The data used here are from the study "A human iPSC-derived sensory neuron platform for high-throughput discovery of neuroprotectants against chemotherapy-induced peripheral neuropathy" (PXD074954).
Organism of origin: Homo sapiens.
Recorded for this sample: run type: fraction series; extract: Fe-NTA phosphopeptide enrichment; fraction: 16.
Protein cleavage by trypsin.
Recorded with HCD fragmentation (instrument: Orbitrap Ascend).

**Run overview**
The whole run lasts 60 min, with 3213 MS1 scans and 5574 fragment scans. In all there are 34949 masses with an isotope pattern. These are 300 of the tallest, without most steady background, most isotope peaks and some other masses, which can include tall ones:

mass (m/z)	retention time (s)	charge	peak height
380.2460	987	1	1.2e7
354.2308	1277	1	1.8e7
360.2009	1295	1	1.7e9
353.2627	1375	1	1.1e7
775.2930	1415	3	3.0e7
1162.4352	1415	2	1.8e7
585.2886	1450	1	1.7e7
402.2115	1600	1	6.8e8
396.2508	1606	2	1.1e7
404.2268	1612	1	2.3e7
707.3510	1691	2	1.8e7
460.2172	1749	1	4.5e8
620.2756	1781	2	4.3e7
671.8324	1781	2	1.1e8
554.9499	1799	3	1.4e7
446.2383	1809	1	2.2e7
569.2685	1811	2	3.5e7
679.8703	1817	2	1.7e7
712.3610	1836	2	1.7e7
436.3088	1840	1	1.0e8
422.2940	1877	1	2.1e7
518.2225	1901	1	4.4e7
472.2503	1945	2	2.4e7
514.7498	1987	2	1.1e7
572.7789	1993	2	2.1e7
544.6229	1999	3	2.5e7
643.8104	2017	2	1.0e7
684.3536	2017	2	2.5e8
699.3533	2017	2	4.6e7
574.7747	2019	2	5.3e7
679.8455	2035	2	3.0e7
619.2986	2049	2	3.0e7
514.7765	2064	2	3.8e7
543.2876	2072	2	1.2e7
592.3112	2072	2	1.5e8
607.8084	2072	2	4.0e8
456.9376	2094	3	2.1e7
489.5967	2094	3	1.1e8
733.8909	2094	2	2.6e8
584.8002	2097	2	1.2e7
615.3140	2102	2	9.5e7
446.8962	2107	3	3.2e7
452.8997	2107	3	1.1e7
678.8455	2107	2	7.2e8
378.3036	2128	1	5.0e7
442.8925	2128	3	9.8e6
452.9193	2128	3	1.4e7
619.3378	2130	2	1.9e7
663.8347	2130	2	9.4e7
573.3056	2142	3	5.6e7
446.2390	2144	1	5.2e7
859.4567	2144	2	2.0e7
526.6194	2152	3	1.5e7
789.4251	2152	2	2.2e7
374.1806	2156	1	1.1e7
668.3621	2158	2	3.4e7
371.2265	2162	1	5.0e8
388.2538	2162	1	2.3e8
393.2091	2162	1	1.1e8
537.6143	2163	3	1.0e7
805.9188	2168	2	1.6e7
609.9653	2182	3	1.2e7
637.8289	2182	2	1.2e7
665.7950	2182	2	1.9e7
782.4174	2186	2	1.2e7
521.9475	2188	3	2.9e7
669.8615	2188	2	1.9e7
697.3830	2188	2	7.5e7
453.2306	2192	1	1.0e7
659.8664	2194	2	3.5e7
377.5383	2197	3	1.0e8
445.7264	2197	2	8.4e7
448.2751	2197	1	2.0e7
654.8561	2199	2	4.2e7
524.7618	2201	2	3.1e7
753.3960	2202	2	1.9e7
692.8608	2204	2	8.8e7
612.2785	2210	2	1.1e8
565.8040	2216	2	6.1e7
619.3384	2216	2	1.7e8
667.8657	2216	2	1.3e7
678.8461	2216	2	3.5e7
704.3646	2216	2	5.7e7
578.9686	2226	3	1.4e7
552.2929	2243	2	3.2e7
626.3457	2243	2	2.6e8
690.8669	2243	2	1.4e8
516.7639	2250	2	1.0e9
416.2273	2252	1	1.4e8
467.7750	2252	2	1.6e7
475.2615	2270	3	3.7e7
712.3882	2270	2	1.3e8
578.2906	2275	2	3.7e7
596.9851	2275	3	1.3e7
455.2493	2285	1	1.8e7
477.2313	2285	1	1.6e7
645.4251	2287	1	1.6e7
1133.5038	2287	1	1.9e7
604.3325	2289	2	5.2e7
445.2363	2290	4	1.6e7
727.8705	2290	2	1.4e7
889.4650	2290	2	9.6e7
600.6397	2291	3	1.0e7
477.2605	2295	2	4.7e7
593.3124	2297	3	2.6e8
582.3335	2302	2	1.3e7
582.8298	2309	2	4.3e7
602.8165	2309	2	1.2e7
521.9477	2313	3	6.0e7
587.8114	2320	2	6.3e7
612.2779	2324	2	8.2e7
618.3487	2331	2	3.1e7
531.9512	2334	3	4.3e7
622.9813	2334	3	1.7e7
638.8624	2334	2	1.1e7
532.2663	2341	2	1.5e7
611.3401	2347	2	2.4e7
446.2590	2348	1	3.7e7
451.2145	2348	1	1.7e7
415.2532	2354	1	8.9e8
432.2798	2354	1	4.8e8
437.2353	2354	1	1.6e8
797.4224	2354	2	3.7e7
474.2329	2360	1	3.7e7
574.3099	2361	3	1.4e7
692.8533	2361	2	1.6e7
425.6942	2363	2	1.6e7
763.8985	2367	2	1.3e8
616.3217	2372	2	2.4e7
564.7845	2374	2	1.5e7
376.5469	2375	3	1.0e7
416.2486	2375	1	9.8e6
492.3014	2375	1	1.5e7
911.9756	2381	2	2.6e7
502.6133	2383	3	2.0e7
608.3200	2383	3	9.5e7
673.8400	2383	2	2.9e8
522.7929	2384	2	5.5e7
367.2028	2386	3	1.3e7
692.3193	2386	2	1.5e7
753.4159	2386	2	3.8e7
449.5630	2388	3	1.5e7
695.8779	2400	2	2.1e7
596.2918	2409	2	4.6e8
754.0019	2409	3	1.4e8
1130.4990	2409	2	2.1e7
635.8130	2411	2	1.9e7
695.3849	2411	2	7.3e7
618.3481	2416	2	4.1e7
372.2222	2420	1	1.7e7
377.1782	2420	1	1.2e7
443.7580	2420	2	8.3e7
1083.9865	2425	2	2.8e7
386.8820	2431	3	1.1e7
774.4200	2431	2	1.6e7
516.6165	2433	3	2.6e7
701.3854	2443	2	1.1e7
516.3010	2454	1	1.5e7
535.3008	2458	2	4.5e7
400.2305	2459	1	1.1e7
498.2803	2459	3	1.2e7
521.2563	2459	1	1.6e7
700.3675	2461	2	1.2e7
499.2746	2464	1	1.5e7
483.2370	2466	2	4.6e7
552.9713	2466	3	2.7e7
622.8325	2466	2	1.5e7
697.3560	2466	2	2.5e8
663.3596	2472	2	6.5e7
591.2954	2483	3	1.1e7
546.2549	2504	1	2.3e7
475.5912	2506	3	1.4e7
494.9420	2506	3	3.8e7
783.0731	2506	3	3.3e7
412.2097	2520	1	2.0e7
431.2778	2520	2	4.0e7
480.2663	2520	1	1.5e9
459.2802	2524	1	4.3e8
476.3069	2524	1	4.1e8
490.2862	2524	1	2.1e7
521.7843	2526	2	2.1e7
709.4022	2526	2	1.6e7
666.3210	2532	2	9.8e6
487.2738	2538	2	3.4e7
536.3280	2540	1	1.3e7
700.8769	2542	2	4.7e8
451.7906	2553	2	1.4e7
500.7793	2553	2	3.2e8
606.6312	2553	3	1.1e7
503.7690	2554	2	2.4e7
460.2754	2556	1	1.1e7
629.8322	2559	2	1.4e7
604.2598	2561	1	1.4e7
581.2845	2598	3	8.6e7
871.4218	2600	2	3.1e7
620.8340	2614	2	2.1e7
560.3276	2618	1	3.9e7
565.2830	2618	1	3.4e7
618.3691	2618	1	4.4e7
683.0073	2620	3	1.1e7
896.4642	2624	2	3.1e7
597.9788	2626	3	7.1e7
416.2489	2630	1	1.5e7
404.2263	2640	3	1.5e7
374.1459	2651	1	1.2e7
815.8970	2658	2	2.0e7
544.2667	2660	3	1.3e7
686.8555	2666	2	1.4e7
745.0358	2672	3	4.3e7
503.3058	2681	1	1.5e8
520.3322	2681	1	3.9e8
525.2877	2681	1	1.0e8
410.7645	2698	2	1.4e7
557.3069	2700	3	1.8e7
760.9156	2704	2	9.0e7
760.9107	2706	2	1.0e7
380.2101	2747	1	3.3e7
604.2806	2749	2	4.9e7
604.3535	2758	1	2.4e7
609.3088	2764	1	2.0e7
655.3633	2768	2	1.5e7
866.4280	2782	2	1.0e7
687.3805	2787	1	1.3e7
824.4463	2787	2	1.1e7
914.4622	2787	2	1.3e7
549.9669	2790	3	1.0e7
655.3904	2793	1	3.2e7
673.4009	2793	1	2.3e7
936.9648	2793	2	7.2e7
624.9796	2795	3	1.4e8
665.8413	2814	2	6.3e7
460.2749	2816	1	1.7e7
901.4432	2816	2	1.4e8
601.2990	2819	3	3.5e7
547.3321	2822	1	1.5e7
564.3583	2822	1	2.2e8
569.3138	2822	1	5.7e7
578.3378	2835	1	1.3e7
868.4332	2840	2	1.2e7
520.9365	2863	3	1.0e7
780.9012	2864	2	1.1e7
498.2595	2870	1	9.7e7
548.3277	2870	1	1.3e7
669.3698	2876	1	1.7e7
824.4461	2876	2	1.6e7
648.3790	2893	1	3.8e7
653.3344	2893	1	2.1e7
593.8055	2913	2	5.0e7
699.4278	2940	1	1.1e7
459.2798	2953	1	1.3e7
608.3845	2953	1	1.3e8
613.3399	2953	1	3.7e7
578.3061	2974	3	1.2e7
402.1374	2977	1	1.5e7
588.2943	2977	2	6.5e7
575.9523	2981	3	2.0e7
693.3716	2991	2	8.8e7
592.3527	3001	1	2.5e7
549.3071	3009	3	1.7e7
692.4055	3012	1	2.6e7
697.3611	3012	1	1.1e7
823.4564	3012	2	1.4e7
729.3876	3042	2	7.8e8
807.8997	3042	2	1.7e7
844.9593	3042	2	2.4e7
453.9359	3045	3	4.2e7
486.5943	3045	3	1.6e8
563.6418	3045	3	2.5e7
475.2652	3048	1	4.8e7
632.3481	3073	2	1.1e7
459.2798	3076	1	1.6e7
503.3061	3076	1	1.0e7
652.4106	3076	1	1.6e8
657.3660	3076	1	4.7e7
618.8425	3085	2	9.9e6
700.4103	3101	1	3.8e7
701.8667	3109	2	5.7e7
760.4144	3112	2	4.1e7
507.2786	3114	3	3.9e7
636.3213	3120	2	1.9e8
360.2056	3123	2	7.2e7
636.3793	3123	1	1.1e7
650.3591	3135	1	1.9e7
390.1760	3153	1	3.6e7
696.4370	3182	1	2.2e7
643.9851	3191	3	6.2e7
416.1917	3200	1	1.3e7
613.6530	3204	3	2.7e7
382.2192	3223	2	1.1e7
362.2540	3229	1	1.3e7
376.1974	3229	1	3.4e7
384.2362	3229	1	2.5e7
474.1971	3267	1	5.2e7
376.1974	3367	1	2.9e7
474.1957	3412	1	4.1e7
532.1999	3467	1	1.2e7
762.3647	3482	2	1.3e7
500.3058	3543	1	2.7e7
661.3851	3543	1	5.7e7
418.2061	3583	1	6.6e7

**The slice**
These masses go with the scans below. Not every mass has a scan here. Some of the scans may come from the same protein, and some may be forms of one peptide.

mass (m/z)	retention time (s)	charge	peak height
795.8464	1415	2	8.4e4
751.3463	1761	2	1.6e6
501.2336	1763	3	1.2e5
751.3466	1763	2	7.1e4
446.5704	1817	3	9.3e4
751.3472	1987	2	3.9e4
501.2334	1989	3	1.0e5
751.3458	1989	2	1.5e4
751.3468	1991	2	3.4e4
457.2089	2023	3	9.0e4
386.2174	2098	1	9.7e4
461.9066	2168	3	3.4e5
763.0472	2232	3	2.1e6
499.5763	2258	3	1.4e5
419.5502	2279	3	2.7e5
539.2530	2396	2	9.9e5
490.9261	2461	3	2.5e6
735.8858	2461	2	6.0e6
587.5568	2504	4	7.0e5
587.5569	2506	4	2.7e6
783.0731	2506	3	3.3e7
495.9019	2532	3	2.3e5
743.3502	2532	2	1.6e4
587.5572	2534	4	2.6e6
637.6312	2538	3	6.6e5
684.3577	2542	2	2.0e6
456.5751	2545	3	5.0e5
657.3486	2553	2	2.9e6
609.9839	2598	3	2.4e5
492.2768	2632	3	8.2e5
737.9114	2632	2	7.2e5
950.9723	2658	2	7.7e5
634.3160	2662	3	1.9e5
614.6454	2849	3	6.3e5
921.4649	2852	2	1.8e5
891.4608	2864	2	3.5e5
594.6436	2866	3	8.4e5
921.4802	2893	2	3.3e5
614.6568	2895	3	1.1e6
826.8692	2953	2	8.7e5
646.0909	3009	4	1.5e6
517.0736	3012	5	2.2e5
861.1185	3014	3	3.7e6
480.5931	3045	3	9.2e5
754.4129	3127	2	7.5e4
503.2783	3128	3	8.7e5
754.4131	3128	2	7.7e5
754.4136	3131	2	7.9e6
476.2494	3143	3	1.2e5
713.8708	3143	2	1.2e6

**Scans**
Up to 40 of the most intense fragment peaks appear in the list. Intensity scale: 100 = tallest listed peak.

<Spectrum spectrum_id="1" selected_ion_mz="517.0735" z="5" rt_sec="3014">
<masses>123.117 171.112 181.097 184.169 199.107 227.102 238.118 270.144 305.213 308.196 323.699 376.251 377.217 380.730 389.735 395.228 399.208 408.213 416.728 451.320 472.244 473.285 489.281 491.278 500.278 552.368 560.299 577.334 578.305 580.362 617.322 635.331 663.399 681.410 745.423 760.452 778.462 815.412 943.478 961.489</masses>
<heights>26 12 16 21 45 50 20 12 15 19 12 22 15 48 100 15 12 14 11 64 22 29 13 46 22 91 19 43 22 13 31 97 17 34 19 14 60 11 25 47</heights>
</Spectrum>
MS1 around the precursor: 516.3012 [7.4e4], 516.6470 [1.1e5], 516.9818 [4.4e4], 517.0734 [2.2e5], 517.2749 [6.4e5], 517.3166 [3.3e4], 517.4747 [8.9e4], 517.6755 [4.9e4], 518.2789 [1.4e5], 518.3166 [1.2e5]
Marked peaks: 451.320 [y1 +K(+304.21)], 552.368 [y2 +T], 681.410 [y3 +E], 778.462 [y4 +P], 389.735 [y4++], 376.251 [b1 +(+304.21)-A], 491.278 [b2 +D], 578.305 [b3 +S], 635.331 [b4 +G], 961.489 [b7 +PTQ], 663.399 [y3-H2O], 760.452 [y4-H2O], 380.730 [y4-H2O++], 560.299 [b3-H2O], 617.322 [b4-H2O], 943.478 [b7-H2O], 171.112 [int(PT-CO)], 181.097 [int(PT-H2O)], 199.107 [int(PT)], 227.102 [int(PE)], 308.196 [int(PPL)], 395.228 [int(PPLS)], 305.213 [cleaved tag]
Likeliest peptide: (+304.21)-ADSGPTQPPLSLS(+79.97)PAPETK(+304.21) (65%); or (+304.21)-ADSGPTQPPLS(+79.97)LSPAPETK(+304.21) (20%); or (+304.21)-ADSGPT(+79.97)QPPLSLSPAPETK(+304.21) (15%)
Same sequence; the site is what is uncertain.

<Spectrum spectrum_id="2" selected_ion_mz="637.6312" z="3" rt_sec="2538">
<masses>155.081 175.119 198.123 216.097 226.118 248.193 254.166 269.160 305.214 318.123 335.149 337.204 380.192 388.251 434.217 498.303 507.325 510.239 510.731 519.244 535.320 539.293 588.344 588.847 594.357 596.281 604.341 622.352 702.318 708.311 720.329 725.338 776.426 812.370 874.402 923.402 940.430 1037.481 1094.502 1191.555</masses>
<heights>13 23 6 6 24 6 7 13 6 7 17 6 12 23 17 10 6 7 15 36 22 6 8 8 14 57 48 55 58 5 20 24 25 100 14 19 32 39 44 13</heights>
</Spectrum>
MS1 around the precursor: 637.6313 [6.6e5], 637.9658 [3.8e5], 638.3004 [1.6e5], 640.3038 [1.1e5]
Marked peaks: 175.119 [y1 +R], 335.149 [y2 +C(+57.02)], 434.217 [y3 +V], 725.338 [y5 +QY], 812.370 [y6 +S], 940.430 [y7 +Q], 1037.481 [y8 +P], 519.244 [y8++], 1094.502 [y9 +G], 1191.555 [y10 +P], 596.281 [y10++], 720.329 [b3 +(+304.21)-T(+79.97)FS], 874.402 [b5 +PG], 318.123 [y2-NH3], 708.311 [y5-NH3], 923.402 [y7-NH3], 510.239 [y8-H2O++], 510.731 [y8-NH3++], 535.320 [b2-H3PO4], 622.352 [b3-H3PO4], 702.318 [b3-H2O], 776.426 [b5-H3PO4], 155.081 [int(PG)], 198.123 [int(PQ-CO)], 216.097 [int(QS)], 226.118 [int(PQ)], 380.192 [int(PGPQ)], 305.214 [cleaved tag]
Likeliest peptide: (+304.21)-T(+79.97)FSPGPQSQYVC(+57.02)R (98%)

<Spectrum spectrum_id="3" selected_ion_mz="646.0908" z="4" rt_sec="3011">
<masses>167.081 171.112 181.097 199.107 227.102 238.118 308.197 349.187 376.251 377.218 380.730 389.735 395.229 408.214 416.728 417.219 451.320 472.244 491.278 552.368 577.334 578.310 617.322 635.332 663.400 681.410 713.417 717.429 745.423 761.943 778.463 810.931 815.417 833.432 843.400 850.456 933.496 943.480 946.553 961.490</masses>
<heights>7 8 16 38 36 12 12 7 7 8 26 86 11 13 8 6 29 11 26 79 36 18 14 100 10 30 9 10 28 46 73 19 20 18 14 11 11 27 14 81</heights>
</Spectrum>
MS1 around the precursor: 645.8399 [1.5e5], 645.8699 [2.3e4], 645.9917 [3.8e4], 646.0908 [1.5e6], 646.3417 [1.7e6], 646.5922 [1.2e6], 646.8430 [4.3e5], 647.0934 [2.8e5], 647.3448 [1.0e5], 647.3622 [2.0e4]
Marked peaks: 451.320 [y1 +K(+304.21)], 552.368 [y2 +T], 681.410 [y3 +E], 778.463 [y4 +P], 389.735 [y4++], 946.553 [y6 +PA], 810.931 [y12++], 376.251 [b1 +(+304.21)-A], 491.278 [b2 +D], 578.310 [b3 +S], 635.332 [b4 +G], 833.432 [b6 +PT], 961.490 [b7 +Q], 663.400 [y3-H2O], 380.730 [y4-H2O++], 713.417 [y11-H3PO4++], 761.943 [y12-H3PO4++], 617.322 [b4-H2O], 815.417 [b6-H2O], 943.480 [b7-H2O], 933.496 [a7], 171.112 [int(PT-CO)], 181.097 [int(PT-H2O)], 199.107 [int(PT)], 227.102 [int(PE)], 308.197 [int(PPL)], 395.229 [int(PPLS)]
Likeliest peptide: (+304.21)-ADSGPTQPPLSLS(+79.97)PAPETK(+304.21) (75%); or (+304.21)-ADSGPTQPPLS(+79.97)LSPAPETK(+304.21) (20%)
Same sequence; the site is what is uncertain.

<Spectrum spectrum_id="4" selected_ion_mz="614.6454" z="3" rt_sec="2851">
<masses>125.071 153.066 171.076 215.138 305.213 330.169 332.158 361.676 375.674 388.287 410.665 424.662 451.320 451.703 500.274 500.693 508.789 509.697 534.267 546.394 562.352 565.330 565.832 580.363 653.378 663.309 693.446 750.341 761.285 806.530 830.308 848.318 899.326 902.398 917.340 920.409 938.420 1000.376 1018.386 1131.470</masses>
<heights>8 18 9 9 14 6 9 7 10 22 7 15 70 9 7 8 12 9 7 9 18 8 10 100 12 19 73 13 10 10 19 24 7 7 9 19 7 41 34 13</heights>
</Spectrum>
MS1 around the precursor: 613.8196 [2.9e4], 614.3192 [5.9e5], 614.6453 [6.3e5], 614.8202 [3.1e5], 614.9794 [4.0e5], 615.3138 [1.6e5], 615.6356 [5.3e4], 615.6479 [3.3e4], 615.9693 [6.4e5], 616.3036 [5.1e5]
Marked peaks: 451.320 [y1 +K(+304.21)], 580.363 [y2 +E], 693.446 [y3 +L], 806.530 [y4 +L], 761.285 [b3 +(+304.21)-C(+57.02)S(+79.97)E], 848.318 [b4 +S], 562.352 [y2-H2O], 534.267 [b2-H3PO4], 663.309 [b3-H3PO4], 750.341 [b4-H3PO4], 830.308 [b4-H2O], 917.340 [b5-H2O], 938.420 [b6-H3PO4], 1018.386 [b6-H2O], 1131.470 [b7-H2O], 215.138 [int(TL)], 305.213 [cleaved tag]
Likeliest peptide: (+304.21)-C(+57.02)S(+79.97)ESSTLLEK(+304.21) (99%)

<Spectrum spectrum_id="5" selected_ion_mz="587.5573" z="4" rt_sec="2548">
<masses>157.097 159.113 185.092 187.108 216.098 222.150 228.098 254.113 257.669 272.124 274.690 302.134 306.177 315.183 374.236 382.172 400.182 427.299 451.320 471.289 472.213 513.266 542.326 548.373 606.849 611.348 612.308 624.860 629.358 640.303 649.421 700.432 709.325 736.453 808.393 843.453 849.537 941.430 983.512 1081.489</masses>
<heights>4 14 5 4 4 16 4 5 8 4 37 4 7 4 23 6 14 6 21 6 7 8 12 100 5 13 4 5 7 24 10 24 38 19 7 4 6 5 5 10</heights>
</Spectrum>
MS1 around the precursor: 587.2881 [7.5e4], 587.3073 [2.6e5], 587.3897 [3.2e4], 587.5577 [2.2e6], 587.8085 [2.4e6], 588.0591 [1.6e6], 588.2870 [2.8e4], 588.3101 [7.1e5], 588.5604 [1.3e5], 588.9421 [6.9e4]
Marked peaks: 451.320 [y1 +K(+304.21)], 548.373 [y2 +P], 274.690 [y2++], 649.421 [y3 +T], 736.453 [y4 +S], 849.537 [y5 +L], 624.860 [y9++], 472.213 [b1 +(+304.21)-S(+79.97)], 640.303 [b3 +PA], 941.430 [b6 +SVN(+0.98)], 471.289 [b2-H3PO4], 542.326 [b3-H3PO4], 629.358 [b4-H3PO4], 709.325 [b4-H2O], 808.393 [b5-H2O], 843.453 [b6-H3PO4], 1081.489 [b8-H2O], 612.308 [a3], 157.097 [int(PS-CO)], 159.113 [int(SV-CO)], 185.092 [int(PS)], 187.108 [int(SV)], 216.098 [int(SQ)], 272.124 [int(VN(+0.98)G)], 302.134 [int(SVN(+0.98))], 400.182 [int(PSSQ)], 513.266 [int(PSSQL)]
Likeliest peptide: (+304.21)-S(+79.97)PASVN(+0.98)GTPSSQLSTPK(+304.21) (90%)

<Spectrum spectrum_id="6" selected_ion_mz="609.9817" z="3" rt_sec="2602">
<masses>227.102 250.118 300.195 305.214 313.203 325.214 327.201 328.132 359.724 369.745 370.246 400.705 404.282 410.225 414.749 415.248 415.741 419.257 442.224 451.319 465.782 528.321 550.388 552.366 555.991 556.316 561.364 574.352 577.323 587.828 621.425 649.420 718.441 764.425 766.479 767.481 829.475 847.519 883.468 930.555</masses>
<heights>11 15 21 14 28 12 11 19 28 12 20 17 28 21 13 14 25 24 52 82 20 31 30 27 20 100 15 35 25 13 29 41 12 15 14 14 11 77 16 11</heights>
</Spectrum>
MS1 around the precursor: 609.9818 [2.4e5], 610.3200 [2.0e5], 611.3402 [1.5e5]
Marked peaks: 451.319 [y1 +K(+304.21)], 550.388 [y2 +V], 621.425 [y3 +A], 847.519 [y5 +PE], 419.257 [b1 +(+304.21)-N], 556.316 [b2 +H], 400.705 [b4++ +PM(+15.99)], 930.555 [y6-H3PO4], 465.782 [y6-H3PO4++], 587.828 [y8-H3PO4++], 442.224 [b5-H3PO4++], 528.321 [a2], 577.323 [parent-H3PO4+++], 227.102 [int(PE)], 305.214 [cleaved tag]
Likeliest peptide: (+304.21)-NHPM(+15.99)T(+79.97)PEAVK(+304.21) (99%)

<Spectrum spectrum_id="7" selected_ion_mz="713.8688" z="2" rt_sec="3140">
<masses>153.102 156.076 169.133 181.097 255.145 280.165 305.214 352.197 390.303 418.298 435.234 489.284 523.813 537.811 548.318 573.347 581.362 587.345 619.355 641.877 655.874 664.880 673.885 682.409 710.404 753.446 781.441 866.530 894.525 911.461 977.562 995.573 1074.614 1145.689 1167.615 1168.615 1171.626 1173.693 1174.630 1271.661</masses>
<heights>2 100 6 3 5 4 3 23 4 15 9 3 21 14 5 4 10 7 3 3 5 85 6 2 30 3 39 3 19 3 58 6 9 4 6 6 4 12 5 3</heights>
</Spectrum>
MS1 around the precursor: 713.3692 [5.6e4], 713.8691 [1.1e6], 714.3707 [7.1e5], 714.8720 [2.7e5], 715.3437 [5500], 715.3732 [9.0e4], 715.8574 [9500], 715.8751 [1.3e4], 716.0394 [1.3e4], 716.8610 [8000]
Marked peaks: 156.076 [y1 +H], 255.145 [y2 +V], 352.197 [y3 +P], 418.298 [b1 +(+304.21)-L], 581.362 [b2 +Y], 710.404 [b3 +E], 781.441 [b4 +A], 894.525 [b5 +L], 1271.661 [b8 +T(+79.97)PV], 435.234 [y4-H3PO4], 548.318 [y5-H3PO4], 619.355 [y6-H3PO4], 911.461 [y8-H3PO4], 977.562 [b6-H3PO4], 1074.614 [b7-H3PO4], 1173.693 [b8-H3PO4], 390.303 [a1], 682.409 [a3], 753.446 [a4], 866.530 [a5], 664.880 [parent-H3PO4++], 305.214 [cleaved tag]
Likeliest peptide: (+304.21)-LYEALT(+79.97)PVH (99%)

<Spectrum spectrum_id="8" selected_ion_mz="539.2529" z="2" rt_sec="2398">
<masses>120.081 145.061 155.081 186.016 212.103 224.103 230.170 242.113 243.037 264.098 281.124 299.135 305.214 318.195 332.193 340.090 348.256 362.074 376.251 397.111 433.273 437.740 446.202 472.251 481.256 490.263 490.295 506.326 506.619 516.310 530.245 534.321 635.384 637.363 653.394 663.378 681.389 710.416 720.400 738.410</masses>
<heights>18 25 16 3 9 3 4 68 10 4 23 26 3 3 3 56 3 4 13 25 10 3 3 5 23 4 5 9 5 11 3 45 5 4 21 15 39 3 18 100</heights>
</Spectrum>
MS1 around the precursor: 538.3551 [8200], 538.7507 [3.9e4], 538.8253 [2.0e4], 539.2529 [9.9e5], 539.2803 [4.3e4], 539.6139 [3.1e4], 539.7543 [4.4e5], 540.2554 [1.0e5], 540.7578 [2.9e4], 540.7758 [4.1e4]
Marked peaks: 186.016 [y1 +S(+79.97)], 243.037 [y2 +G], 340.090 [y3 +P], 397.111 [y4 +G], 376.251 [b1 +(+304.21)-A], 433.273 [b2 +G], 534.321 [b3 +T], 681.389 [b4 +F], 738.410 [b5 +G], 145.061 [y2-H3PO4], 242.113 [y3-H3PO4], 299.135 [y4-H3PO4], 446.202 [y5-H3PO4], 516.310 [b3-H2O], 663.378 [b4-H2O], 720.400 [b5-H2O], 348.256 [a1], 506.326 [a3], 653.394 [a4], 710.416 [a5], 490.263 [parent-H3PO4++], 530.245 [parent-H2O++], 155.081 [int(GP)], 212.103 [int(GPG)], 120.081 [Imm-F], 305.214 [cleaved tag]
Likeliest peptide: (+304.21)-AGTFGPGS(+79.97) (99%)

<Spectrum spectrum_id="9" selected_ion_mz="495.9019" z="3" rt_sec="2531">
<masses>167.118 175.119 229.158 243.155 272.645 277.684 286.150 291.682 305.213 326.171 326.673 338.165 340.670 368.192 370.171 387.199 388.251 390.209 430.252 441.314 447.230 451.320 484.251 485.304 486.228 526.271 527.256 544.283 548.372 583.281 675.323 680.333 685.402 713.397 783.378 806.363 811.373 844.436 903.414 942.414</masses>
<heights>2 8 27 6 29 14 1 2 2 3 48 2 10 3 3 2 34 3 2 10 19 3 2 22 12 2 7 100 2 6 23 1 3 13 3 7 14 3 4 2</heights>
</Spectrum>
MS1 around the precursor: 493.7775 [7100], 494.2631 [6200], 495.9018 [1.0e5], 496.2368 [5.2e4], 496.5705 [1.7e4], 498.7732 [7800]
Marked peaks: 175.119 [y1 +R], 390.209 [y3 +SQ], 447.230 [y4 +G], 544.283 [y5 +P], 272.645 [y5++], 675.323 [y6 +M], 338.165 [y6++], 806.363 [y7 +M], 903.414 [y8 +P], 486.228 [b1 +(+304.21)-T(+79.97)], 583.281 [b2 +P], 680.333 [b3 +P], 811.373 [b4 +M], 942.414 [b5 +M], 286.150 [y2-NH3], 526.271 [y5-H2O], 527.256 [y5-NH3], 485.304 [b2-H3PO4], 713.397 [b4-H3PO4], 844.436 [b5-H3PO4], 783.378 [a4], 370.171 [int(PGSQ)], 305.213 [cleaved tag]
Likeliest peptide: (+304.21)-T(+79.97)PPMMPGSQR (99%)

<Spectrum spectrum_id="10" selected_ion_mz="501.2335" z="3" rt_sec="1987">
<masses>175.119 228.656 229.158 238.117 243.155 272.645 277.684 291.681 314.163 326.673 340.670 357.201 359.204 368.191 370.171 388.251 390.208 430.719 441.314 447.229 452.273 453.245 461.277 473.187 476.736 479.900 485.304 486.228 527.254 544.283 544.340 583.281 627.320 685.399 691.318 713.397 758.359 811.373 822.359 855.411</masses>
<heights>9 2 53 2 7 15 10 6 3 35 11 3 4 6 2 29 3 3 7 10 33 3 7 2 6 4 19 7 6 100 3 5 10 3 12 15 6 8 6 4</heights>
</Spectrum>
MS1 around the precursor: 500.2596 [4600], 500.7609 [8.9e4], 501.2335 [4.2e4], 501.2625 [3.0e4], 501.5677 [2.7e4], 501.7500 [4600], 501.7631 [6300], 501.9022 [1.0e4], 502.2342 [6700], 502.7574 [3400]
Compared with scan 9, this peptide measures about 15.99 Da heavier. Recurring here: that scan's b1, b2, b4, y1, y3, y4, y5 and y5++. Moved by the same mass: that scan's y6 to 691.318, y7 to 822.359.
Marked peaks: 175.119 [y1 +R], 390.208 [y3 +SQ], 447.229 [y4 +G], 544.283 [y5 +P], 272.645 [y5++], 691.318 [y6 +M(+15.99)], 822.359 [y7 +M], 486.228 [b1 +(+304.21)-T(+79.97)], 583.281 [b2 +P], 811.373 [b4 +PM], 527.254 [y5-NH3], 627.320 [y6-CH4SO], 758.359 [y7-CH4SO], 855.411 [y8-CH4SO], 485.304 [b2-H3PO4], 713.397 [b4-H3PO4], 479.900 [parent-CH4SO+++], 370.171 [int(PGSQ)], 473.187 [int(PPMM(+15.99))]
Likeliest peptide: (+304.21)-T(+79.97)PPMM(+15.99)PGSQR (99%)

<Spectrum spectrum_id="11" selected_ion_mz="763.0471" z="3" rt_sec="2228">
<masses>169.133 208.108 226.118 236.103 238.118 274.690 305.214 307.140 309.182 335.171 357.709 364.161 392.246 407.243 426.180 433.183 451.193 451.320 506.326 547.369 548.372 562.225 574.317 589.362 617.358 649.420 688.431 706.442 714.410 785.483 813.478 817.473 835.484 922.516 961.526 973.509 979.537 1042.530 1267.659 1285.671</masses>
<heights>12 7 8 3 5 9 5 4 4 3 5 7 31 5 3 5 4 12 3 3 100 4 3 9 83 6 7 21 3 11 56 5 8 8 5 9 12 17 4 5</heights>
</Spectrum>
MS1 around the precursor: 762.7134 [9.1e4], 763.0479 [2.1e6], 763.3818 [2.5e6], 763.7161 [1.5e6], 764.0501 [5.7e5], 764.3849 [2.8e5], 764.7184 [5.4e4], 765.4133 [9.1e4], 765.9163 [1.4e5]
Marked peaks: 451.320 [y1 +K(+304.21)], 548.372 [y2 +P], 274.690 [y2++], 649.420 [y3 +T], 706.442 [y4 +G], 835.484 [y5 +E], 922.516 [y6 +S], 979.537 [y7 +G], 574.317 [y9++ +PA], 392.246 [b1 +(+304.21)-S], 617.358 [b3 +PQ], 714.410 [b4 +P], 813.478 [b5 +V], 973.509 [b6 +C(+57.02)], 688.431 [y4-H2O], 817.473 [y5-H2O], 961.526 [y7-H2O], 1042.530 [b7-H3PO4], 589.362 [a3], 785.483 [a5], 226.118 [int(PQ)], 305.214 [cleaved tag]
Likeliest peptide: (+304.21)-SPQPVC(+57.02)S(+79.97)PAGSEGTPK(+304.21) (99%)

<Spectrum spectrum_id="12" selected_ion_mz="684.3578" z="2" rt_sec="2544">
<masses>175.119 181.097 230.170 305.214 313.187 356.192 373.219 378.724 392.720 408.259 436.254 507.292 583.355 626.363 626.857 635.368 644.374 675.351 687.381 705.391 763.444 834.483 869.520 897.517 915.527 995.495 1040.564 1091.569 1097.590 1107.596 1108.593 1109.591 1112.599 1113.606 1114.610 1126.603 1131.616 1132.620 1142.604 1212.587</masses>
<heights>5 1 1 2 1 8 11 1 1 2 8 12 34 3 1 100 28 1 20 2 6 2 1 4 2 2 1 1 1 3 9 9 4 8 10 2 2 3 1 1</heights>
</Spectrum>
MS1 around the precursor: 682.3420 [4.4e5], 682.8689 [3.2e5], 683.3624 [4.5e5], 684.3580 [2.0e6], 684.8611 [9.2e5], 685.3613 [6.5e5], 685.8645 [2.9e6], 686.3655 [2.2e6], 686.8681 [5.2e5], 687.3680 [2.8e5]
Marked peaks: 175.119 [y1 +R], 373.219 [y3 +PT], 583.355 [y5 +PI], 436.254 [b1 +(+304.21)-M], 507.292 [b2 +A], 995.495 [b6], 356.192 [y3-NH3], 763.444 [y7-H3PO4], 834.483 [y8-H3PO4], 687.381 [b4-H3PO4], 897.517 [b6-H3PO4], 408.259 [a1], 635.368 [parent-H3PO4++], 675.351 [parent-H2O++], 305.214 [cleaved tag]
Likeliest peptide: (+304.21)-MAPT(+79.97)PIPTR (99%)

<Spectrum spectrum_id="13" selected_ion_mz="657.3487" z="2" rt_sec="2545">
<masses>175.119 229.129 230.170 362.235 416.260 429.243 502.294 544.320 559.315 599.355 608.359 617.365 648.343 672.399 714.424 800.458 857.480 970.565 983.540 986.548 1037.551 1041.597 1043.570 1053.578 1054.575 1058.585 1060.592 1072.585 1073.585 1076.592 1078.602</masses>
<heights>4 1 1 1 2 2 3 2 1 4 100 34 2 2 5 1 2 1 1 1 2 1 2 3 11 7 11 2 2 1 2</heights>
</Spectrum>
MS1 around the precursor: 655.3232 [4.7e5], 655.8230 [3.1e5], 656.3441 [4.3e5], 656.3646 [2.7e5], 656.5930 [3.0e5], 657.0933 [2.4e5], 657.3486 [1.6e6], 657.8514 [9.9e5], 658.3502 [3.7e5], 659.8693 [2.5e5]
Marked peaks: 175.119 [y1 +R], 416.260 [y4 +GLA], 544.320 [y5 +Q], 714.424 [y7 +GI], 362.235 [b1 +(+304.21)-G], 229.129 [y2-NH3], 502.294 [b3-H3PO4], 559.315 [b4-H3PO4], 672.399 [b5-H3PO4], 800.458 [b6-H3PO4], 857.480 [b7-H3PO4], 970.565 [b8-H3PO4], 1041.597 [b9-H3PO4], 608.359 [parent-H3PO4++], 648.343 [parent-H2O++]
Likeliest peptide: (+304.21)-GAS(+79.97)GIQGLAR (99%)

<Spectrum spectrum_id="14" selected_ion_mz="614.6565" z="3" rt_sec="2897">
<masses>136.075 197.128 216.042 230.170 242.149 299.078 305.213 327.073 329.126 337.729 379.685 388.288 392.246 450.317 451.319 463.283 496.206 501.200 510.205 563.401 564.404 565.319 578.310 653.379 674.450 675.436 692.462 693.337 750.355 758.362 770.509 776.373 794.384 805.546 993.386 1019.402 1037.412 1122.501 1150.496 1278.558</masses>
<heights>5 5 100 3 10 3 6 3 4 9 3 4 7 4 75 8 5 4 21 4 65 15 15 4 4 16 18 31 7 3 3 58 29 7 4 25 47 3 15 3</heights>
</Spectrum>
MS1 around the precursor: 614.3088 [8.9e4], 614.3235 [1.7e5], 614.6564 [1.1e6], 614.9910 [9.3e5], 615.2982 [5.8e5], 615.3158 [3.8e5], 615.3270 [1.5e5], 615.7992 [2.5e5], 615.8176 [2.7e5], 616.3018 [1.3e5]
Marked peaks: 451.319 [y1 +K(+304.21)], 564.404 [y2 +L], 692.462 [y3 +Q], 805.546 [y4 +L], 392.246 [b1 +(+304.21)-S], 463.283 [b2 +A], 578.310 [b3 +D], 693.337 [b4 +D], 794.384 [b5 +T], 1037.412 [b6 +Y(+79.97)], 1150.496 [b7 +L], 1278.558 [b8 +Q], 674.450 [y3-H2O], 675.436 [y3-NH3], 776.373 [b5-H2O], 1019.402 [b6-H2O], 1122.501 [a7], 242.149 [int(LQ)], 136.075 [Imm-Y], 216.042 [Imm-Y(ph)], 305.213 [cleaved tag]
Likeliest peptide: (+304.21)-SADDTY(+79.97)LQLK(+304.21) (99%)

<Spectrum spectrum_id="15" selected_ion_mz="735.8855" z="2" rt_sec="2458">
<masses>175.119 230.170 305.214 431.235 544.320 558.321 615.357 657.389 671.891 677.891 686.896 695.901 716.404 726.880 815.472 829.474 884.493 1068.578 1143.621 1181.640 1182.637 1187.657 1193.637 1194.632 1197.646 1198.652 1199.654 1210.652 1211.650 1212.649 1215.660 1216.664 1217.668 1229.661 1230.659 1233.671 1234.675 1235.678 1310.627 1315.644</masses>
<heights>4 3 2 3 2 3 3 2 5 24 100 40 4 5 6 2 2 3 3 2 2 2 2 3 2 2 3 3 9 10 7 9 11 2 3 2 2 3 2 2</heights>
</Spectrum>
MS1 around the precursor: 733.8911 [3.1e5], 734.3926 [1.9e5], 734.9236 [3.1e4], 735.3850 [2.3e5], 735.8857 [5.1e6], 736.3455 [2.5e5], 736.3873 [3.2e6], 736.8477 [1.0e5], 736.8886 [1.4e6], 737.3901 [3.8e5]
Marked peaks: 175.119 [y1 +R], 431.235 [y4 +GQA], 544.320 [y5 +L], 615.357 [y6 +A], 716.404 [y7 +T], 815.472 [y8 +V], 884.493 [y9-H3PO4], 558.321 [b3-H3PO4], 657.389 [b4-H3PO4], 829.474 [b6-H3PO4], 686.896 [parent-H3PO4++], 726.880 [parent-H2O++], 305.214 [cleaved tag]
Likeliest peptide: (+304.21)-PSS(+79.97)VTALGQAR (80%); or (+304.21)-PS(+79.97)SVTALGQAR (20%)
Same sequence; the site is what is uncertain.

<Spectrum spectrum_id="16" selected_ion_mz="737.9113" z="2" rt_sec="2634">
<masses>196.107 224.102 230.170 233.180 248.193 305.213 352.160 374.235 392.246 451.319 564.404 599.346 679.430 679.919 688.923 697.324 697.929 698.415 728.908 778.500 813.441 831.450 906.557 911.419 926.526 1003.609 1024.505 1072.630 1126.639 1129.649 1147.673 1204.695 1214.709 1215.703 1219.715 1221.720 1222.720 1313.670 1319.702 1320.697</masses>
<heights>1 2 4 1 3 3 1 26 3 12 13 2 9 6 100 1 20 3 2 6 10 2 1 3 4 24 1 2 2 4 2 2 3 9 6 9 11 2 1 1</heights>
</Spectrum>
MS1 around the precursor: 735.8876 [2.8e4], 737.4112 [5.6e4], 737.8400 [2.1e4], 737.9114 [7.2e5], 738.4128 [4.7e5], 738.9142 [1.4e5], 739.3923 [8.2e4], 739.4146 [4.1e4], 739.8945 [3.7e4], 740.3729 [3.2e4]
Marked peaks: 451.319 [y1 +K(+304.21)], 564.404 [y2 +I], 679.430 [y3 +D], 778.500 [y4 +V], 906.557 [y5 +Q], 1003.609 [y6 +P], 697.324 [b3 +(+304.21)-S(+79.97)PQ], 911.419 [b5 +VD], 1024.505 [b6 +I], 599.346 [b3-H3PO4], 698.415 [b4-H3PO4], 813.441 [b5-H3PO4], 926.526 [b6-H3PO4], 688.923 [parent-H3PO4++], 728.908 [parent-H2O++], 305.213 [cleaved tag]
Likeliest peptide: (+304.21)-S(+79.97)PQVDIK(+304.21) (99%)

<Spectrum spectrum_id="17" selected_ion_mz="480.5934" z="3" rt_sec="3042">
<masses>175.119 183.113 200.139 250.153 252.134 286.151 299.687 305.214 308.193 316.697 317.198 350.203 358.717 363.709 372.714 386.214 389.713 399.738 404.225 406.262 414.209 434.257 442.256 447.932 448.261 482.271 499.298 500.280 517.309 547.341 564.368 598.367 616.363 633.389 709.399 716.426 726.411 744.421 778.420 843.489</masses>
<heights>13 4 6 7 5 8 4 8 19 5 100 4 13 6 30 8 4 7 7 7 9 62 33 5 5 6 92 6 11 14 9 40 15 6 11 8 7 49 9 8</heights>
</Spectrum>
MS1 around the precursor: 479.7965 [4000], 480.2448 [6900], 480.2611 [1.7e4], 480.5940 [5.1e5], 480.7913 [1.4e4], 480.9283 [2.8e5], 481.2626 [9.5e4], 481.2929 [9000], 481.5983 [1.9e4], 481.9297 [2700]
Marked peaks: no assignments
Likeliest peptide: not identified

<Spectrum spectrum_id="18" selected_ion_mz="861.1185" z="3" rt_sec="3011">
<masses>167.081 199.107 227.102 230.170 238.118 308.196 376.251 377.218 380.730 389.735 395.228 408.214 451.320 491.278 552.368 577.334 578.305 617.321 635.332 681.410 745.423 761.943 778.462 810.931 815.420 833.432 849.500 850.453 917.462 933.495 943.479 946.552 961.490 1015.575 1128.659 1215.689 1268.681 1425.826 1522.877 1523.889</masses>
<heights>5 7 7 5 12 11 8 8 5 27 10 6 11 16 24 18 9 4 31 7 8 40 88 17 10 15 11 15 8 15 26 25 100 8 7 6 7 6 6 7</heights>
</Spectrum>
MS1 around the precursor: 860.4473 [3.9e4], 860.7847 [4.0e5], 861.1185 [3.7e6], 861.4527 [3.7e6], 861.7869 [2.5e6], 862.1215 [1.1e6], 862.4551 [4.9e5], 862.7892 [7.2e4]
Marked peaks: 451.320 [y1 +K(+304.21)], 552.368 [y2 +T], 681.410 [y3 +E], 778.462 [y4 +P], 389.735 [y4++], 849.500 [y5 +A], 946.552 [y6 +P], 810.931 [y12++], 376.251 [b1 +(+304.21)-A], 491.278 [b2 +D], 578.305 [b3 +S], 635.332 [b4 +G], 833.432 [b6 +PT], 961.490 [b7 +Q], 1268.681 [b10 +PPL], 380.730 [y4-H2O++], 1015.575 [y7-H3PO4], 1128.659 [y8-H3PO4], 1215.689 [y9-H3PO4], 1425.826 [y11-H3PO4], 1522.877 [y12-H3PO4], 761.943 [y12-H3PO4++], 617.321 [b4-H2O], 815.420 [b6-H2O], 943.479 [b7-H2O], 933.495 [a7], 199.107 [int(PT)], 227.102 [int(PE)], 308.196 [int(PPL)], 395.228 [int(PPLS)], 1523.889 [y12-H3PO4 isotope]
Likeliest peptide: (+304.21)-ADSGPTQPPLSLS(+79.97)PAPETK(+304.21) (98%)

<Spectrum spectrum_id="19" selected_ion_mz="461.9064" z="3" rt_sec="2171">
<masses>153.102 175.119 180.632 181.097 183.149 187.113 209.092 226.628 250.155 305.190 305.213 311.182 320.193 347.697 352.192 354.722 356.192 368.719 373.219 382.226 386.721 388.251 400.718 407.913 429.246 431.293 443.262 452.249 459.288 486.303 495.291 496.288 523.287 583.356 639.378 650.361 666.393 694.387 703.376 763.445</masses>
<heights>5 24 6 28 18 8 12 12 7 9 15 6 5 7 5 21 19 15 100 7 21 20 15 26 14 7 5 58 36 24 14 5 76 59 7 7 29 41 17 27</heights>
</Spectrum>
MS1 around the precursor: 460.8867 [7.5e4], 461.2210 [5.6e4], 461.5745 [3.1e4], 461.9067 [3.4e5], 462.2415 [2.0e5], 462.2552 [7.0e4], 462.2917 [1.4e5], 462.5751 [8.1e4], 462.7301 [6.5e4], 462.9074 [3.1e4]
Against scan 12, the neutral mass is about 16.00 Da heavier. The peaks in common include scan 12's y1, y3 and y5. Shifted by that mass: that scan's b1 to 452.249, b2 to 523.287.
Marked peaks: 175.119 [y1 +R], 373.219 [y3 +PT], 187.113 [y3++], 486.303 [y4 +I], 583.356 [y5 +P], 452.249 [b1 +(+304.21)-M(+15.99)], 523.287 [b2 +A], 356.192 [y3-NH3], 666.393 [y6-H3PO4], 763.445 [y7-H3PO4], 382.226 [y7-H3PO4++], 459.288 [b2-CH4SO], 703.376 [b4-H3PO4], 495.291 [a2], 429.246 [parent-H3PO4+++], 305.213 [cleaved tag]
Likeliest peptide: (+304.21)-M(+15.99)APT(+79.97)PIPTR (99%)

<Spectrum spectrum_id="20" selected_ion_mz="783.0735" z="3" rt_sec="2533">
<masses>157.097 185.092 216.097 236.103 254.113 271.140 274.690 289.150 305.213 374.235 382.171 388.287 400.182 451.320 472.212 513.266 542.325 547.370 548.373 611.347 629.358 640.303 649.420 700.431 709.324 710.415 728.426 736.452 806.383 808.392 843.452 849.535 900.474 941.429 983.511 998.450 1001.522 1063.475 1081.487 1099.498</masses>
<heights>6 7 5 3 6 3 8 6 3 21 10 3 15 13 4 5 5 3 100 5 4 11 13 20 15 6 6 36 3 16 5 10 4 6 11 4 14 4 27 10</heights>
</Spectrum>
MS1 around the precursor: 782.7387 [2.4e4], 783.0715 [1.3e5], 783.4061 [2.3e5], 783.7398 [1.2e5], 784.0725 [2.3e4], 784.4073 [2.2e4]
Same neutral mass as scan 5, at another charge and at about the same time. Shared peaks include that scan's b3, b6, y1, y2, y2++, y3, y4 and y5.
Marked peaks: 451.320 [y1 +K(+304.21)], 548.373 [y2 +P], 274.690 [y2++], 649.420 [y3 +T], 736.452 [y4 +S], 849.535 [y5 +L], 472.212 [b1 +(+304.21)-S(+79.97)], 640.303 [b3 +PA], 941.429 [b6 +SVN(+0.98)], 998.450 [b7 +G], 1099.498 [b8 +T], 542.325 [b3-H3PO4], 629.358 [b4-H3PO4], 709.324 [b4-H2O], 728.426 [b5-H3PO4], 808.392 [b5-H2O], 843.452 [b6-H3PO4], 900.474 [b7-H3PO4], 1001.522 [b8-H3PO4], 1081.487 [b8-H2O], 157.097 [int(PS-CO)], 185.092 [int(PS)], 216.097 [int(SQ)], 400.182 [int(PSSQ)], 513.266 [int(PSSQL)], 305.213 [cleaved tag]
Likeliest peptide: (+304.21)-S(+79.97)PASVN(+0.98)GTPSSQLSTPK(+304.21) (90%)

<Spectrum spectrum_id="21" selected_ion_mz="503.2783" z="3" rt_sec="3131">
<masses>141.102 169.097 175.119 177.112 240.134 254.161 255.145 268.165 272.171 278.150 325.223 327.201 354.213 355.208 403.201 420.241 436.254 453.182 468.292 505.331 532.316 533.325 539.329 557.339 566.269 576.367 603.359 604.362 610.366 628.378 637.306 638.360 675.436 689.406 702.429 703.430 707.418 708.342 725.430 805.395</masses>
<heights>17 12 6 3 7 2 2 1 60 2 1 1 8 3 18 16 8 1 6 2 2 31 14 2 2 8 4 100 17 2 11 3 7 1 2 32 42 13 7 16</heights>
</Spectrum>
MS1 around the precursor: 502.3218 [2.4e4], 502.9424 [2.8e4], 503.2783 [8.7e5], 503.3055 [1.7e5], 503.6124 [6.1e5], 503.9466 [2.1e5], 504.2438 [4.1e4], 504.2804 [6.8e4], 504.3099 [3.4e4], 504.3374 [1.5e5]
Marked peaks: 175.119 [y1 +R], 272.171 [y2 +P], 453.182 [y3 +T(+79.97)], 566.269 [y4 +L], 637.306 [y5 +A], 708.342 [y6 +A], 805.395 [y7 +P], 403.201 [y7++], 420.241 [b1 +(+304.21)-D], 533.325 [b2 +L], 604.362 [b3 +A], 703.430 [b4 +V], 254.161 [y2-H2O], 255.145 [y2-NH3], 355.208 [y3-H3PO4], 468.292 [y4-H3PO4], 539.329 [y5-H3PO4], 610.366 [y6-H3PO4], 707.418 [y7-H3PO4], 354.213 [y7-H3PO4++], 505.331 [a2], 576.367 [a3], 675.436 [a4], 141.102 [int(PA-CO)], 169.097 [int(PA)], 240.134 [int(PAA)], 268.165 [int(AVP)]
Likeliest peptide: (+304.21)-DLAVPAALT(+79.97)PR (99%)

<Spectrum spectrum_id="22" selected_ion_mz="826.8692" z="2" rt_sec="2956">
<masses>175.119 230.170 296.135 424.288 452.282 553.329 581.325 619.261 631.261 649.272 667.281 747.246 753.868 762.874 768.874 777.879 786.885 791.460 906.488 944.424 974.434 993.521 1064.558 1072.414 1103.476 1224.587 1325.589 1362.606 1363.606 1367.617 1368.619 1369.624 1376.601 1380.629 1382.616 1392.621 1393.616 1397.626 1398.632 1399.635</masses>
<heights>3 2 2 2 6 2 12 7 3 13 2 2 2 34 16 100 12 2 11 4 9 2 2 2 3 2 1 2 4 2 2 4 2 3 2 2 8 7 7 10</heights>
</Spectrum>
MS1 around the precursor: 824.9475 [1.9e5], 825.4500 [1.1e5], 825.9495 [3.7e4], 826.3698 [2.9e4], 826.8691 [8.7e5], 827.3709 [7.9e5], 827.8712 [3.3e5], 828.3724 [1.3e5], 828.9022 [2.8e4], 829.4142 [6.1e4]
Marked peaks: 175.119 [y1 +R], 747.246 [y6], 1072.414 [y9 +PLD], 452.282 [b1 +(+304.21)-F], 581.325 [b2 +E], 791.460 [b4 +PL], 906.488 [b5 +D], 993.521 [b6 +S], 1064.558 [b7 +A], 1224.587 [b8 +C(+57.02)], 649.272 [y6-H3PO4], 974.434 [y9-H3PO4], 1103.476 [y10-H3PO4], 1380.629 [b10-H3PO4], 424.288 [a1], 553.329 [a2], 777.879 [parent-H3PO4++]
Likeliest peptide: (+304.21)-FEPLDSAC(+57.02)S(+79.97)SR (55%); or (+304.21)-FEPLDSAC(+57.02)SS(+79.97)R (40%)
Same sequence; the site is what is uncertain.

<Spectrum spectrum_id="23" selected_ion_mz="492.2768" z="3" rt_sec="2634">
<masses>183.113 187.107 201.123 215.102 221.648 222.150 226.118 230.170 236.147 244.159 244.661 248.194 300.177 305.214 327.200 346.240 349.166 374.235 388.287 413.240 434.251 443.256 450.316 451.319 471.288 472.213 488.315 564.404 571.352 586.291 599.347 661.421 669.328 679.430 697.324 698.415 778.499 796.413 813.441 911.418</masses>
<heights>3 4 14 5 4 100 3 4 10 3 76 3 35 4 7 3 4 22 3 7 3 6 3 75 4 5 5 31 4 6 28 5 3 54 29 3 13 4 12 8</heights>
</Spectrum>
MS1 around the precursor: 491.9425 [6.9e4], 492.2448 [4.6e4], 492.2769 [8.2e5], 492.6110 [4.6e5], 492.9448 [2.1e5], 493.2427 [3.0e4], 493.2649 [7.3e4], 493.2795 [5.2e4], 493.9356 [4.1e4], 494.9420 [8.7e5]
Same neutral mass as scan 16, in a different charge state and at about the same time. The peaks in common include that scan's b3, b5, y1, y2, y3 and y4.
Marked peaks: 451.319 [y1 +K(+304.21)], 564.404 [y2 +I], 679.430 [y3 +D], 778.499 [y4 +V], 472.213 [b1 +(+304.21)-S(+79.97)], 697.324 [b3 +PQ], 911.418 [b5 +VD], 661.421 [y3-H2O], 471.288 [b2-H3PO4], 599.347 [b3-H3PO4], 698.415 [b4-H3PO4], 813.441 [b5-H3PO4], 669.328 [a3], 187.107 [int(VD-CO)], 215.102 [int(VD)], 226.118 [int(PQ)], 305.214 [cleaved tag]
Likeliest peptide: (+304.21)-S(+79.97)PQVDIK(+304.21) (99%)

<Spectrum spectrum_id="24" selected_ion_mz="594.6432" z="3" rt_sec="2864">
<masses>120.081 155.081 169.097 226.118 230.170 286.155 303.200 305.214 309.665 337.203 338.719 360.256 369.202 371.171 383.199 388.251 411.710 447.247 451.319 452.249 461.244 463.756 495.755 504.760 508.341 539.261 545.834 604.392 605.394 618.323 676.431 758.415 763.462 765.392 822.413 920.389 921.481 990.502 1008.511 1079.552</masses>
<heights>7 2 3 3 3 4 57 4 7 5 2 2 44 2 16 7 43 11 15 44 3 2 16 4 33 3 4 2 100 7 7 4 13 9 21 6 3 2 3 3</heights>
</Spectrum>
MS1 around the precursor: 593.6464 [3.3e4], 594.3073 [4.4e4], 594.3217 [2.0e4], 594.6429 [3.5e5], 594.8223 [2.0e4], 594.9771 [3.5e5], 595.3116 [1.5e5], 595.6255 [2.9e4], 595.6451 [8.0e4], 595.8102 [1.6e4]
Marked peaks: 451.319 [y1 +K(+304.21)], 508.341 [y2 +G], 605.394 [y3 +P], 303.200 [y3++], 676.431 [y4 +A], 338.719 [y4++], 763.462 [y5 +S], 452.249 [b1 +(+304.21)-M(+15.99)], 920.389 [b5], 618.323 [b3-H3PO4], 765.392 [b4-H3PO4], 822.413 [b5-H3PO4], 921.481 [b6-H3PO4], 1008.511 [b7-H3PO4], 1079.552 [b8-H3PO4], 155.081 [int(PG)], 169.097 [int(AP)], 226.118 [int(APG)], 120.081 [Imm-F], 305.214 [cleaved tag]
Likeliest peptide: (+304.21)-M(+15.99)PS(+79.97)FGVSAPGK(+304.21) (99%)

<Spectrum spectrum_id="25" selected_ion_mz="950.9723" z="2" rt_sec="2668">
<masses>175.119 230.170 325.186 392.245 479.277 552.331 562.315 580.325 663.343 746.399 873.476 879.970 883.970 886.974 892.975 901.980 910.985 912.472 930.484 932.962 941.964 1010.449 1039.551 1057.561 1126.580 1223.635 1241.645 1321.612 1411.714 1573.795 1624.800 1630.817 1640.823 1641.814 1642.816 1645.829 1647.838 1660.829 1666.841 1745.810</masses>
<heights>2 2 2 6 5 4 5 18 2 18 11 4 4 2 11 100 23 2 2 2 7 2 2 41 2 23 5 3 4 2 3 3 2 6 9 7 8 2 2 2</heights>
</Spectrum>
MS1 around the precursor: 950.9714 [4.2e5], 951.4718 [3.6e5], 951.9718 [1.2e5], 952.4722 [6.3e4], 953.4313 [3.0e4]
Marked peaks: 175.119 [y1 +R], 663.343 [y6], 873.476 [y8 +PL], 1057.561 [y10 +PS], 1321.612 [y12 +PS(+79.97)], 392.245 [b1 +(+304.21)-S], 479.277 [b2 +S], 580.325 [b3 +T], 1039.551 [y10-H2O], 1126.580 [y11-H3PO4], 1223.635 [y12-H3PO4], 1411.714 [y14-H3PO4], 562.315 [b3-H2O], 746.399 [b5-H3PO4], 930.484 [b7-H3PO4], 1010.449 [b7-H2O], 552.331 [a3], 901.980 [parent-H3PO4++], 941.964 [parent-H2O++], 325.186 [int(PLN)]
Likeliest peptide: (+304.21)-SSTPS(+79.97)PSPLNLSSSR (99%)

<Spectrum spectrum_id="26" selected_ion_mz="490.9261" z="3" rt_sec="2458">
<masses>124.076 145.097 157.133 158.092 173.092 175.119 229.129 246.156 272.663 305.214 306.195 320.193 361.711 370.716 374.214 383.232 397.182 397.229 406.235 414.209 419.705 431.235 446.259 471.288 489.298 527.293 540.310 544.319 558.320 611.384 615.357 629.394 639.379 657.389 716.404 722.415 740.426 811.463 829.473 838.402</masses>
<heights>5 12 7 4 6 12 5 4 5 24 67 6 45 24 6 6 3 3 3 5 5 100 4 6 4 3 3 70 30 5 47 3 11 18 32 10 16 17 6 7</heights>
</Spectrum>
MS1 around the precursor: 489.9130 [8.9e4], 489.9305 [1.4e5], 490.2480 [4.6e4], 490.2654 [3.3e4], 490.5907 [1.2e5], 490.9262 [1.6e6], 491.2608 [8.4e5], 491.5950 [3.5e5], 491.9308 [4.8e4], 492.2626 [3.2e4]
Marked peaks: 175.119 [y1 +R], 246.156 [y2 +A], 374.214 [y3 +Q], 431.235 [y4 +G], 544.319 [y5 +L], 272.663 [y5++], 615.357 [y6 +A], 716.404 [y7 +T], 489.298 [b2 +(+304.21)-PS], 158.092 [y1-NH3], 229.129 [y2-NH3], 414.209 [y4-NH3], 527.293 [y5-NH3], 471.288 [b2-H2O], 558.320 [b3-H3PO4], 657.389 [b4-H3PO4], 838.402 [b5-H2O], 829.473 [b6-H3PO4], 145.097 [int(TA-CO)], 173.092 [int(TA)], 305.214 [cleaved tag]
Likeliest peptide: (+304.21)-PSS(+79.97)VTALGQAR (90%); or (+304.21)-PS(+79.97)SVTALGQAR (10%)
Same sequence; the site is what is uncertain.

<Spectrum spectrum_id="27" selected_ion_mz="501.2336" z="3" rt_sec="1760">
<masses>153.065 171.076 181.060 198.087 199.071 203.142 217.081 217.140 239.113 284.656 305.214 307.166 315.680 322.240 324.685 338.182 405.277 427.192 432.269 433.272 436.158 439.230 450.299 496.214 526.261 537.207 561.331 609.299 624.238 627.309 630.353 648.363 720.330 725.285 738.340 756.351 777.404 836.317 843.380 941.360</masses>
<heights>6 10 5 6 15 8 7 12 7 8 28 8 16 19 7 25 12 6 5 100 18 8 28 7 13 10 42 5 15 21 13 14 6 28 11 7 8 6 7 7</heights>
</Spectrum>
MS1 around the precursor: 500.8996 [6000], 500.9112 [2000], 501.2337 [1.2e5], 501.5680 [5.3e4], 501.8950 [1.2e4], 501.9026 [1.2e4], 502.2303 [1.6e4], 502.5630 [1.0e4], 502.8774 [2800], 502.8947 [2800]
Marked peaks: 436.158 [y3 +HS(+79.97)I], 537.207 [y4 +T], 624.238 [y5 +S], 725.285 [y6 +T], 941.360 [y8 +SE], 433.272 [b1 +(+304.21)-Q], 561.331 [b2 +Q], 648.363 [b3 +S], 777.404 [b4 +E], 338.182 [y3-H3PO4], 439.230 [y4-H3PO4], 526.261 [y5-H3PO4], 627.309 [y6-H3PO4], 756.351 [y7-H3PO4], 836.317 [y7-H2O], 843.380 [y8-H3PO4], 630.353 [b3-H2O], 405.277 [a1], 199.071 [int(SE-H2O)], 217.081 [int(SE)], 239.113 [int(TH)], 427.192 [int(TSTH)], 305.214 [cleaved tag]
Likeliest peptide: (+304.21)-QQSETSTHS(+79.97)I (95%)

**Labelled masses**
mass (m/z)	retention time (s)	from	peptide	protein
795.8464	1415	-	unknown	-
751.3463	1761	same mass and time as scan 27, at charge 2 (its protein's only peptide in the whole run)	(+304.21)-QQSETSTHS(+79.97)I	RASA3 (rests on one peptide)
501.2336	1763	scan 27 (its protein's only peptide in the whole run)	(+304.21)-QQSETSTHS(+79.97)I	RASA3 (rests on one peptide)
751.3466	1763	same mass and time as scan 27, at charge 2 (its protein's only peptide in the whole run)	(+304.21)-QQSETSTHS(+79.97)I	RASA3 (rests on one peptide)
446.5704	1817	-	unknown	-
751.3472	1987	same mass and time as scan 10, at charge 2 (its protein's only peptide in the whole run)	(+304.21)-T(+79.97)PPMM(+15.99)PGSQR	ERBIN (rests on one peptide)
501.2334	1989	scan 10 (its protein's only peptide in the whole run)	(+304.21)-T(+79.97)PPMM(+15.99)PGSQR	ERBIN (rests on one peptide)
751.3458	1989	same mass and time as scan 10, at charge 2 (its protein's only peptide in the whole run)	(+304.21)-T(+79.97)PPMM(+15.99)PGSQR	ERBIN (rests on one peptide)
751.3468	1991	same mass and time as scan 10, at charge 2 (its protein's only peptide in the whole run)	(+304.21)-T(+79.97)PPMM(+15.99)PGSQR	ERBIN (rests on one peptide)
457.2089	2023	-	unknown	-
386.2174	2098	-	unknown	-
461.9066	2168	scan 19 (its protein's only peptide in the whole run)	(+304.21)-M(+15.99)APT(+79.97)PIPTR	DBN1 (rests on one peptide)
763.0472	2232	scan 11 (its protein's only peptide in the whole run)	(+304.21)-SPQPVC(+57.02)S(+79.97)PAGSEGTPK(+304.21)	NIPBL (rests on one peptide)
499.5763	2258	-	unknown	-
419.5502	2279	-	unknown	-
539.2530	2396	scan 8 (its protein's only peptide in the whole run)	(+304.21)-AGTFGPGS(+79.97)	TRAPPC4 (rests on one peptide)
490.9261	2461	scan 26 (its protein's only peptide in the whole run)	(+304.21)-PSS(+79.97)VTALGQAR (site uncertain)	SLC26A11 (rests on one peptide)
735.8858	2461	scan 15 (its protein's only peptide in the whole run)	(+304.21)-PSS(+79.97)VTALGQAR (site uncertain)	SLC26A11 (rests on one peptide)
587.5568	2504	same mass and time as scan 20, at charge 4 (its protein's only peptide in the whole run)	(+304.21)-S(+79.97)PASVN(+0.98)GTPSSQLSTPK(+304.21)	DCLK2 (rests on one peptide)
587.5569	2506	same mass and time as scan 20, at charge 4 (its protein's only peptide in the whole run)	(+304.21)-S(+79.97)PASVN(+0.98)GTPSSQLSTPK(+304.21)	DCLK2 (rests on one peptide)
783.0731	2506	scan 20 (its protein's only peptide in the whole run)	(+304.21)-S(+79.97)PASVN(+0.98)GTPSSQLSTPK(+304.21)	DCLK2 (rests on one peptide)
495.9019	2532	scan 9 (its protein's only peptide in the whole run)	(+304.21)-T(+79.97)PPMMPGSQR	ERBIN (rests on one peptide)
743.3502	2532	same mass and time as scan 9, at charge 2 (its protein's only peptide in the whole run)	(+304.21)-T(+79.97)PPMMPGSQR	ERBIN (rests on one peptide)
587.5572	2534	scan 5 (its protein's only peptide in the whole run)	(+304.21)-S(+79.97)PASVN(+0.98)GTPSSQLSTPK(+304.21)	DCLK2 (rests on one peptide)
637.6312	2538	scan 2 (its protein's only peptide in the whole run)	(+304.21)-T(+79.97)FSPGPQSQYVC(+57.02)R	WWC1 (rests on one peptide)
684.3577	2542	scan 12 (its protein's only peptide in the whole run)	(+304.21)-MAPT(+79.97)PIPTR	DBN1 (rests on one peptide)
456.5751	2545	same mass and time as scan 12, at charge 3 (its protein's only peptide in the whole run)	(+304.21)-MAPT(+79.97)PIPTR	DBN1 (rests on one peptide)
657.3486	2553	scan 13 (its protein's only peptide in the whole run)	(+304.21)-GAS(+79.97)GIQGLAR	CAPS (rests on one peptide)
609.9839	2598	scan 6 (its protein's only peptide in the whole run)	(+304.21)-NHPM(+15.99)T(+79.97)PEAVK(+304.21)	HSD17B4 (rests on one peptide)
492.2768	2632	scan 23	(+304.21)-S(+79.97)PQVDIK(+304.21)	AHNAK2
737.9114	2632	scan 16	(+304.21)-S(+79.97)PQVDIK(+304.21)	AHNAK2
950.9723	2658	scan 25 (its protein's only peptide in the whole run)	(+304.21)-SSTPS(+79.97)PSPLNLSSSR	ZEB1 (rests on one peptide)
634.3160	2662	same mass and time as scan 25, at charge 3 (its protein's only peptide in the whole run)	(+304.21)-SSTPS(+79.97)PSPLNLSSSR	ZEB1 (rests on one peptide)
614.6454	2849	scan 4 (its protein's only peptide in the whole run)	(+304.21)-C(+57.02)S(+79.97)ESSTLLEK(+304.21)	DCLK2 (rests on one peptide)
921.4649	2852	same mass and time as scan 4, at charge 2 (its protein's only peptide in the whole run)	(+304.21)-C(+57.02)S(+79.97)ESSTLLEK(+304.21)	DCLK2 (rests on one peptide)
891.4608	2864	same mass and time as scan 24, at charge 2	(+304.21)-M(+15.99)PS(+79.97)FGVSAPGK(+304.21)	AHNAK2
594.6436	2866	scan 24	(+304.21)-M(+15.99)PS(+79.97)FGVSAPGK(+304.21)	AHNAK2
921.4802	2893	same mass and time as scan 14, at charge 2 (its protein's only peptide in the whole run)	(+304.21)-SADDTY(+79.97)LQLK(+304.21)	PLEKHA7 (rests on one peptide)
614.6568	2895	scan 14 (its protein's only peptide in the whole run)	(+304.21)-SADDTY(+79.97)LQLK(+304.21)	PLEKHA7 (rests on one peptide)
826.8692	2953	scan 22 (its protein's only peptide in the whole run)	(+304.21)-FEPLDSAC(+57.02)S(+79.97)SR (site uncertain)	HPS5 (rests on one peptide)
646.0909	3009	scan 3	(+304.21)-ADSGPTQPPLSLS(+79.97)PAPETK(+304.21) (site uncertain)	SEC16A
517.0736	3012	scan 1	(+304.21)-ADSGPTQPPLSLS(+79.97)PAPETK(+304.21) (site uncertain)	SEC16A
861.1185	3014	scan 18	(+304.21)-ADSGPTQPPLSLS(+79.97)PAPETK(+304.21)	SEC16A
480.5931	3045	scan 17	unknown	-
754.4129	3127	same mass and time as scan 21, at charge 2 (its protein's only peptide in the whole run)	(+304.21)-DLAVPAALT(+79.97)PR	NUP210 (rests on one peptide)
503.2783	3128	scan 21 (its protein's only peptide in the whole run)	(+304.21)-DLAVPAALT(+79.97)PR	NUP210 (rests on one peptide)
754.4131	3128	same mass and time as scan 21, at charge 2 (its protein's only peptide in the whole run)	(+304.21)-DLAVPAALT(+79.97)PR	NUP210 (rests on one peptide)
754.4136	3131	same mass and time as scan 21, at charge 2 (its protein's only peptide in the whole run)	(+304.21)-DLAVPAALT(+79.97)PR	NUP210 (rests on one peptide)
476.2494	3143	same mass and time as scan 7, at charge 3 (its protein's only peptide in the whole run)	(+304.21)-LYEALT(+79.97)PVH	CPSF3 (rests on one peptide)
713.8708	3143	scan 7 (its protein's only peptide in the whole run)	(+304.21)-LYEALT(+79.97)PVH	CPSF3 (rests on one peptide)

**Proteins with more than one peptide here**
- Scans 4, 5 and 20: 2 peptides of Serine/threonine-protein kinase DCLK2 (DCLK2, Q8N568). These scans cover residues 317-333 and 384-393 of its 766 residues.
- Scans 16, 23 and 24: 2 peptides of Protein AHNAK2 (AHNAK2, Q8IVF2). These scans cover residues 840-850 and 3408-3414 of its 5795 residues.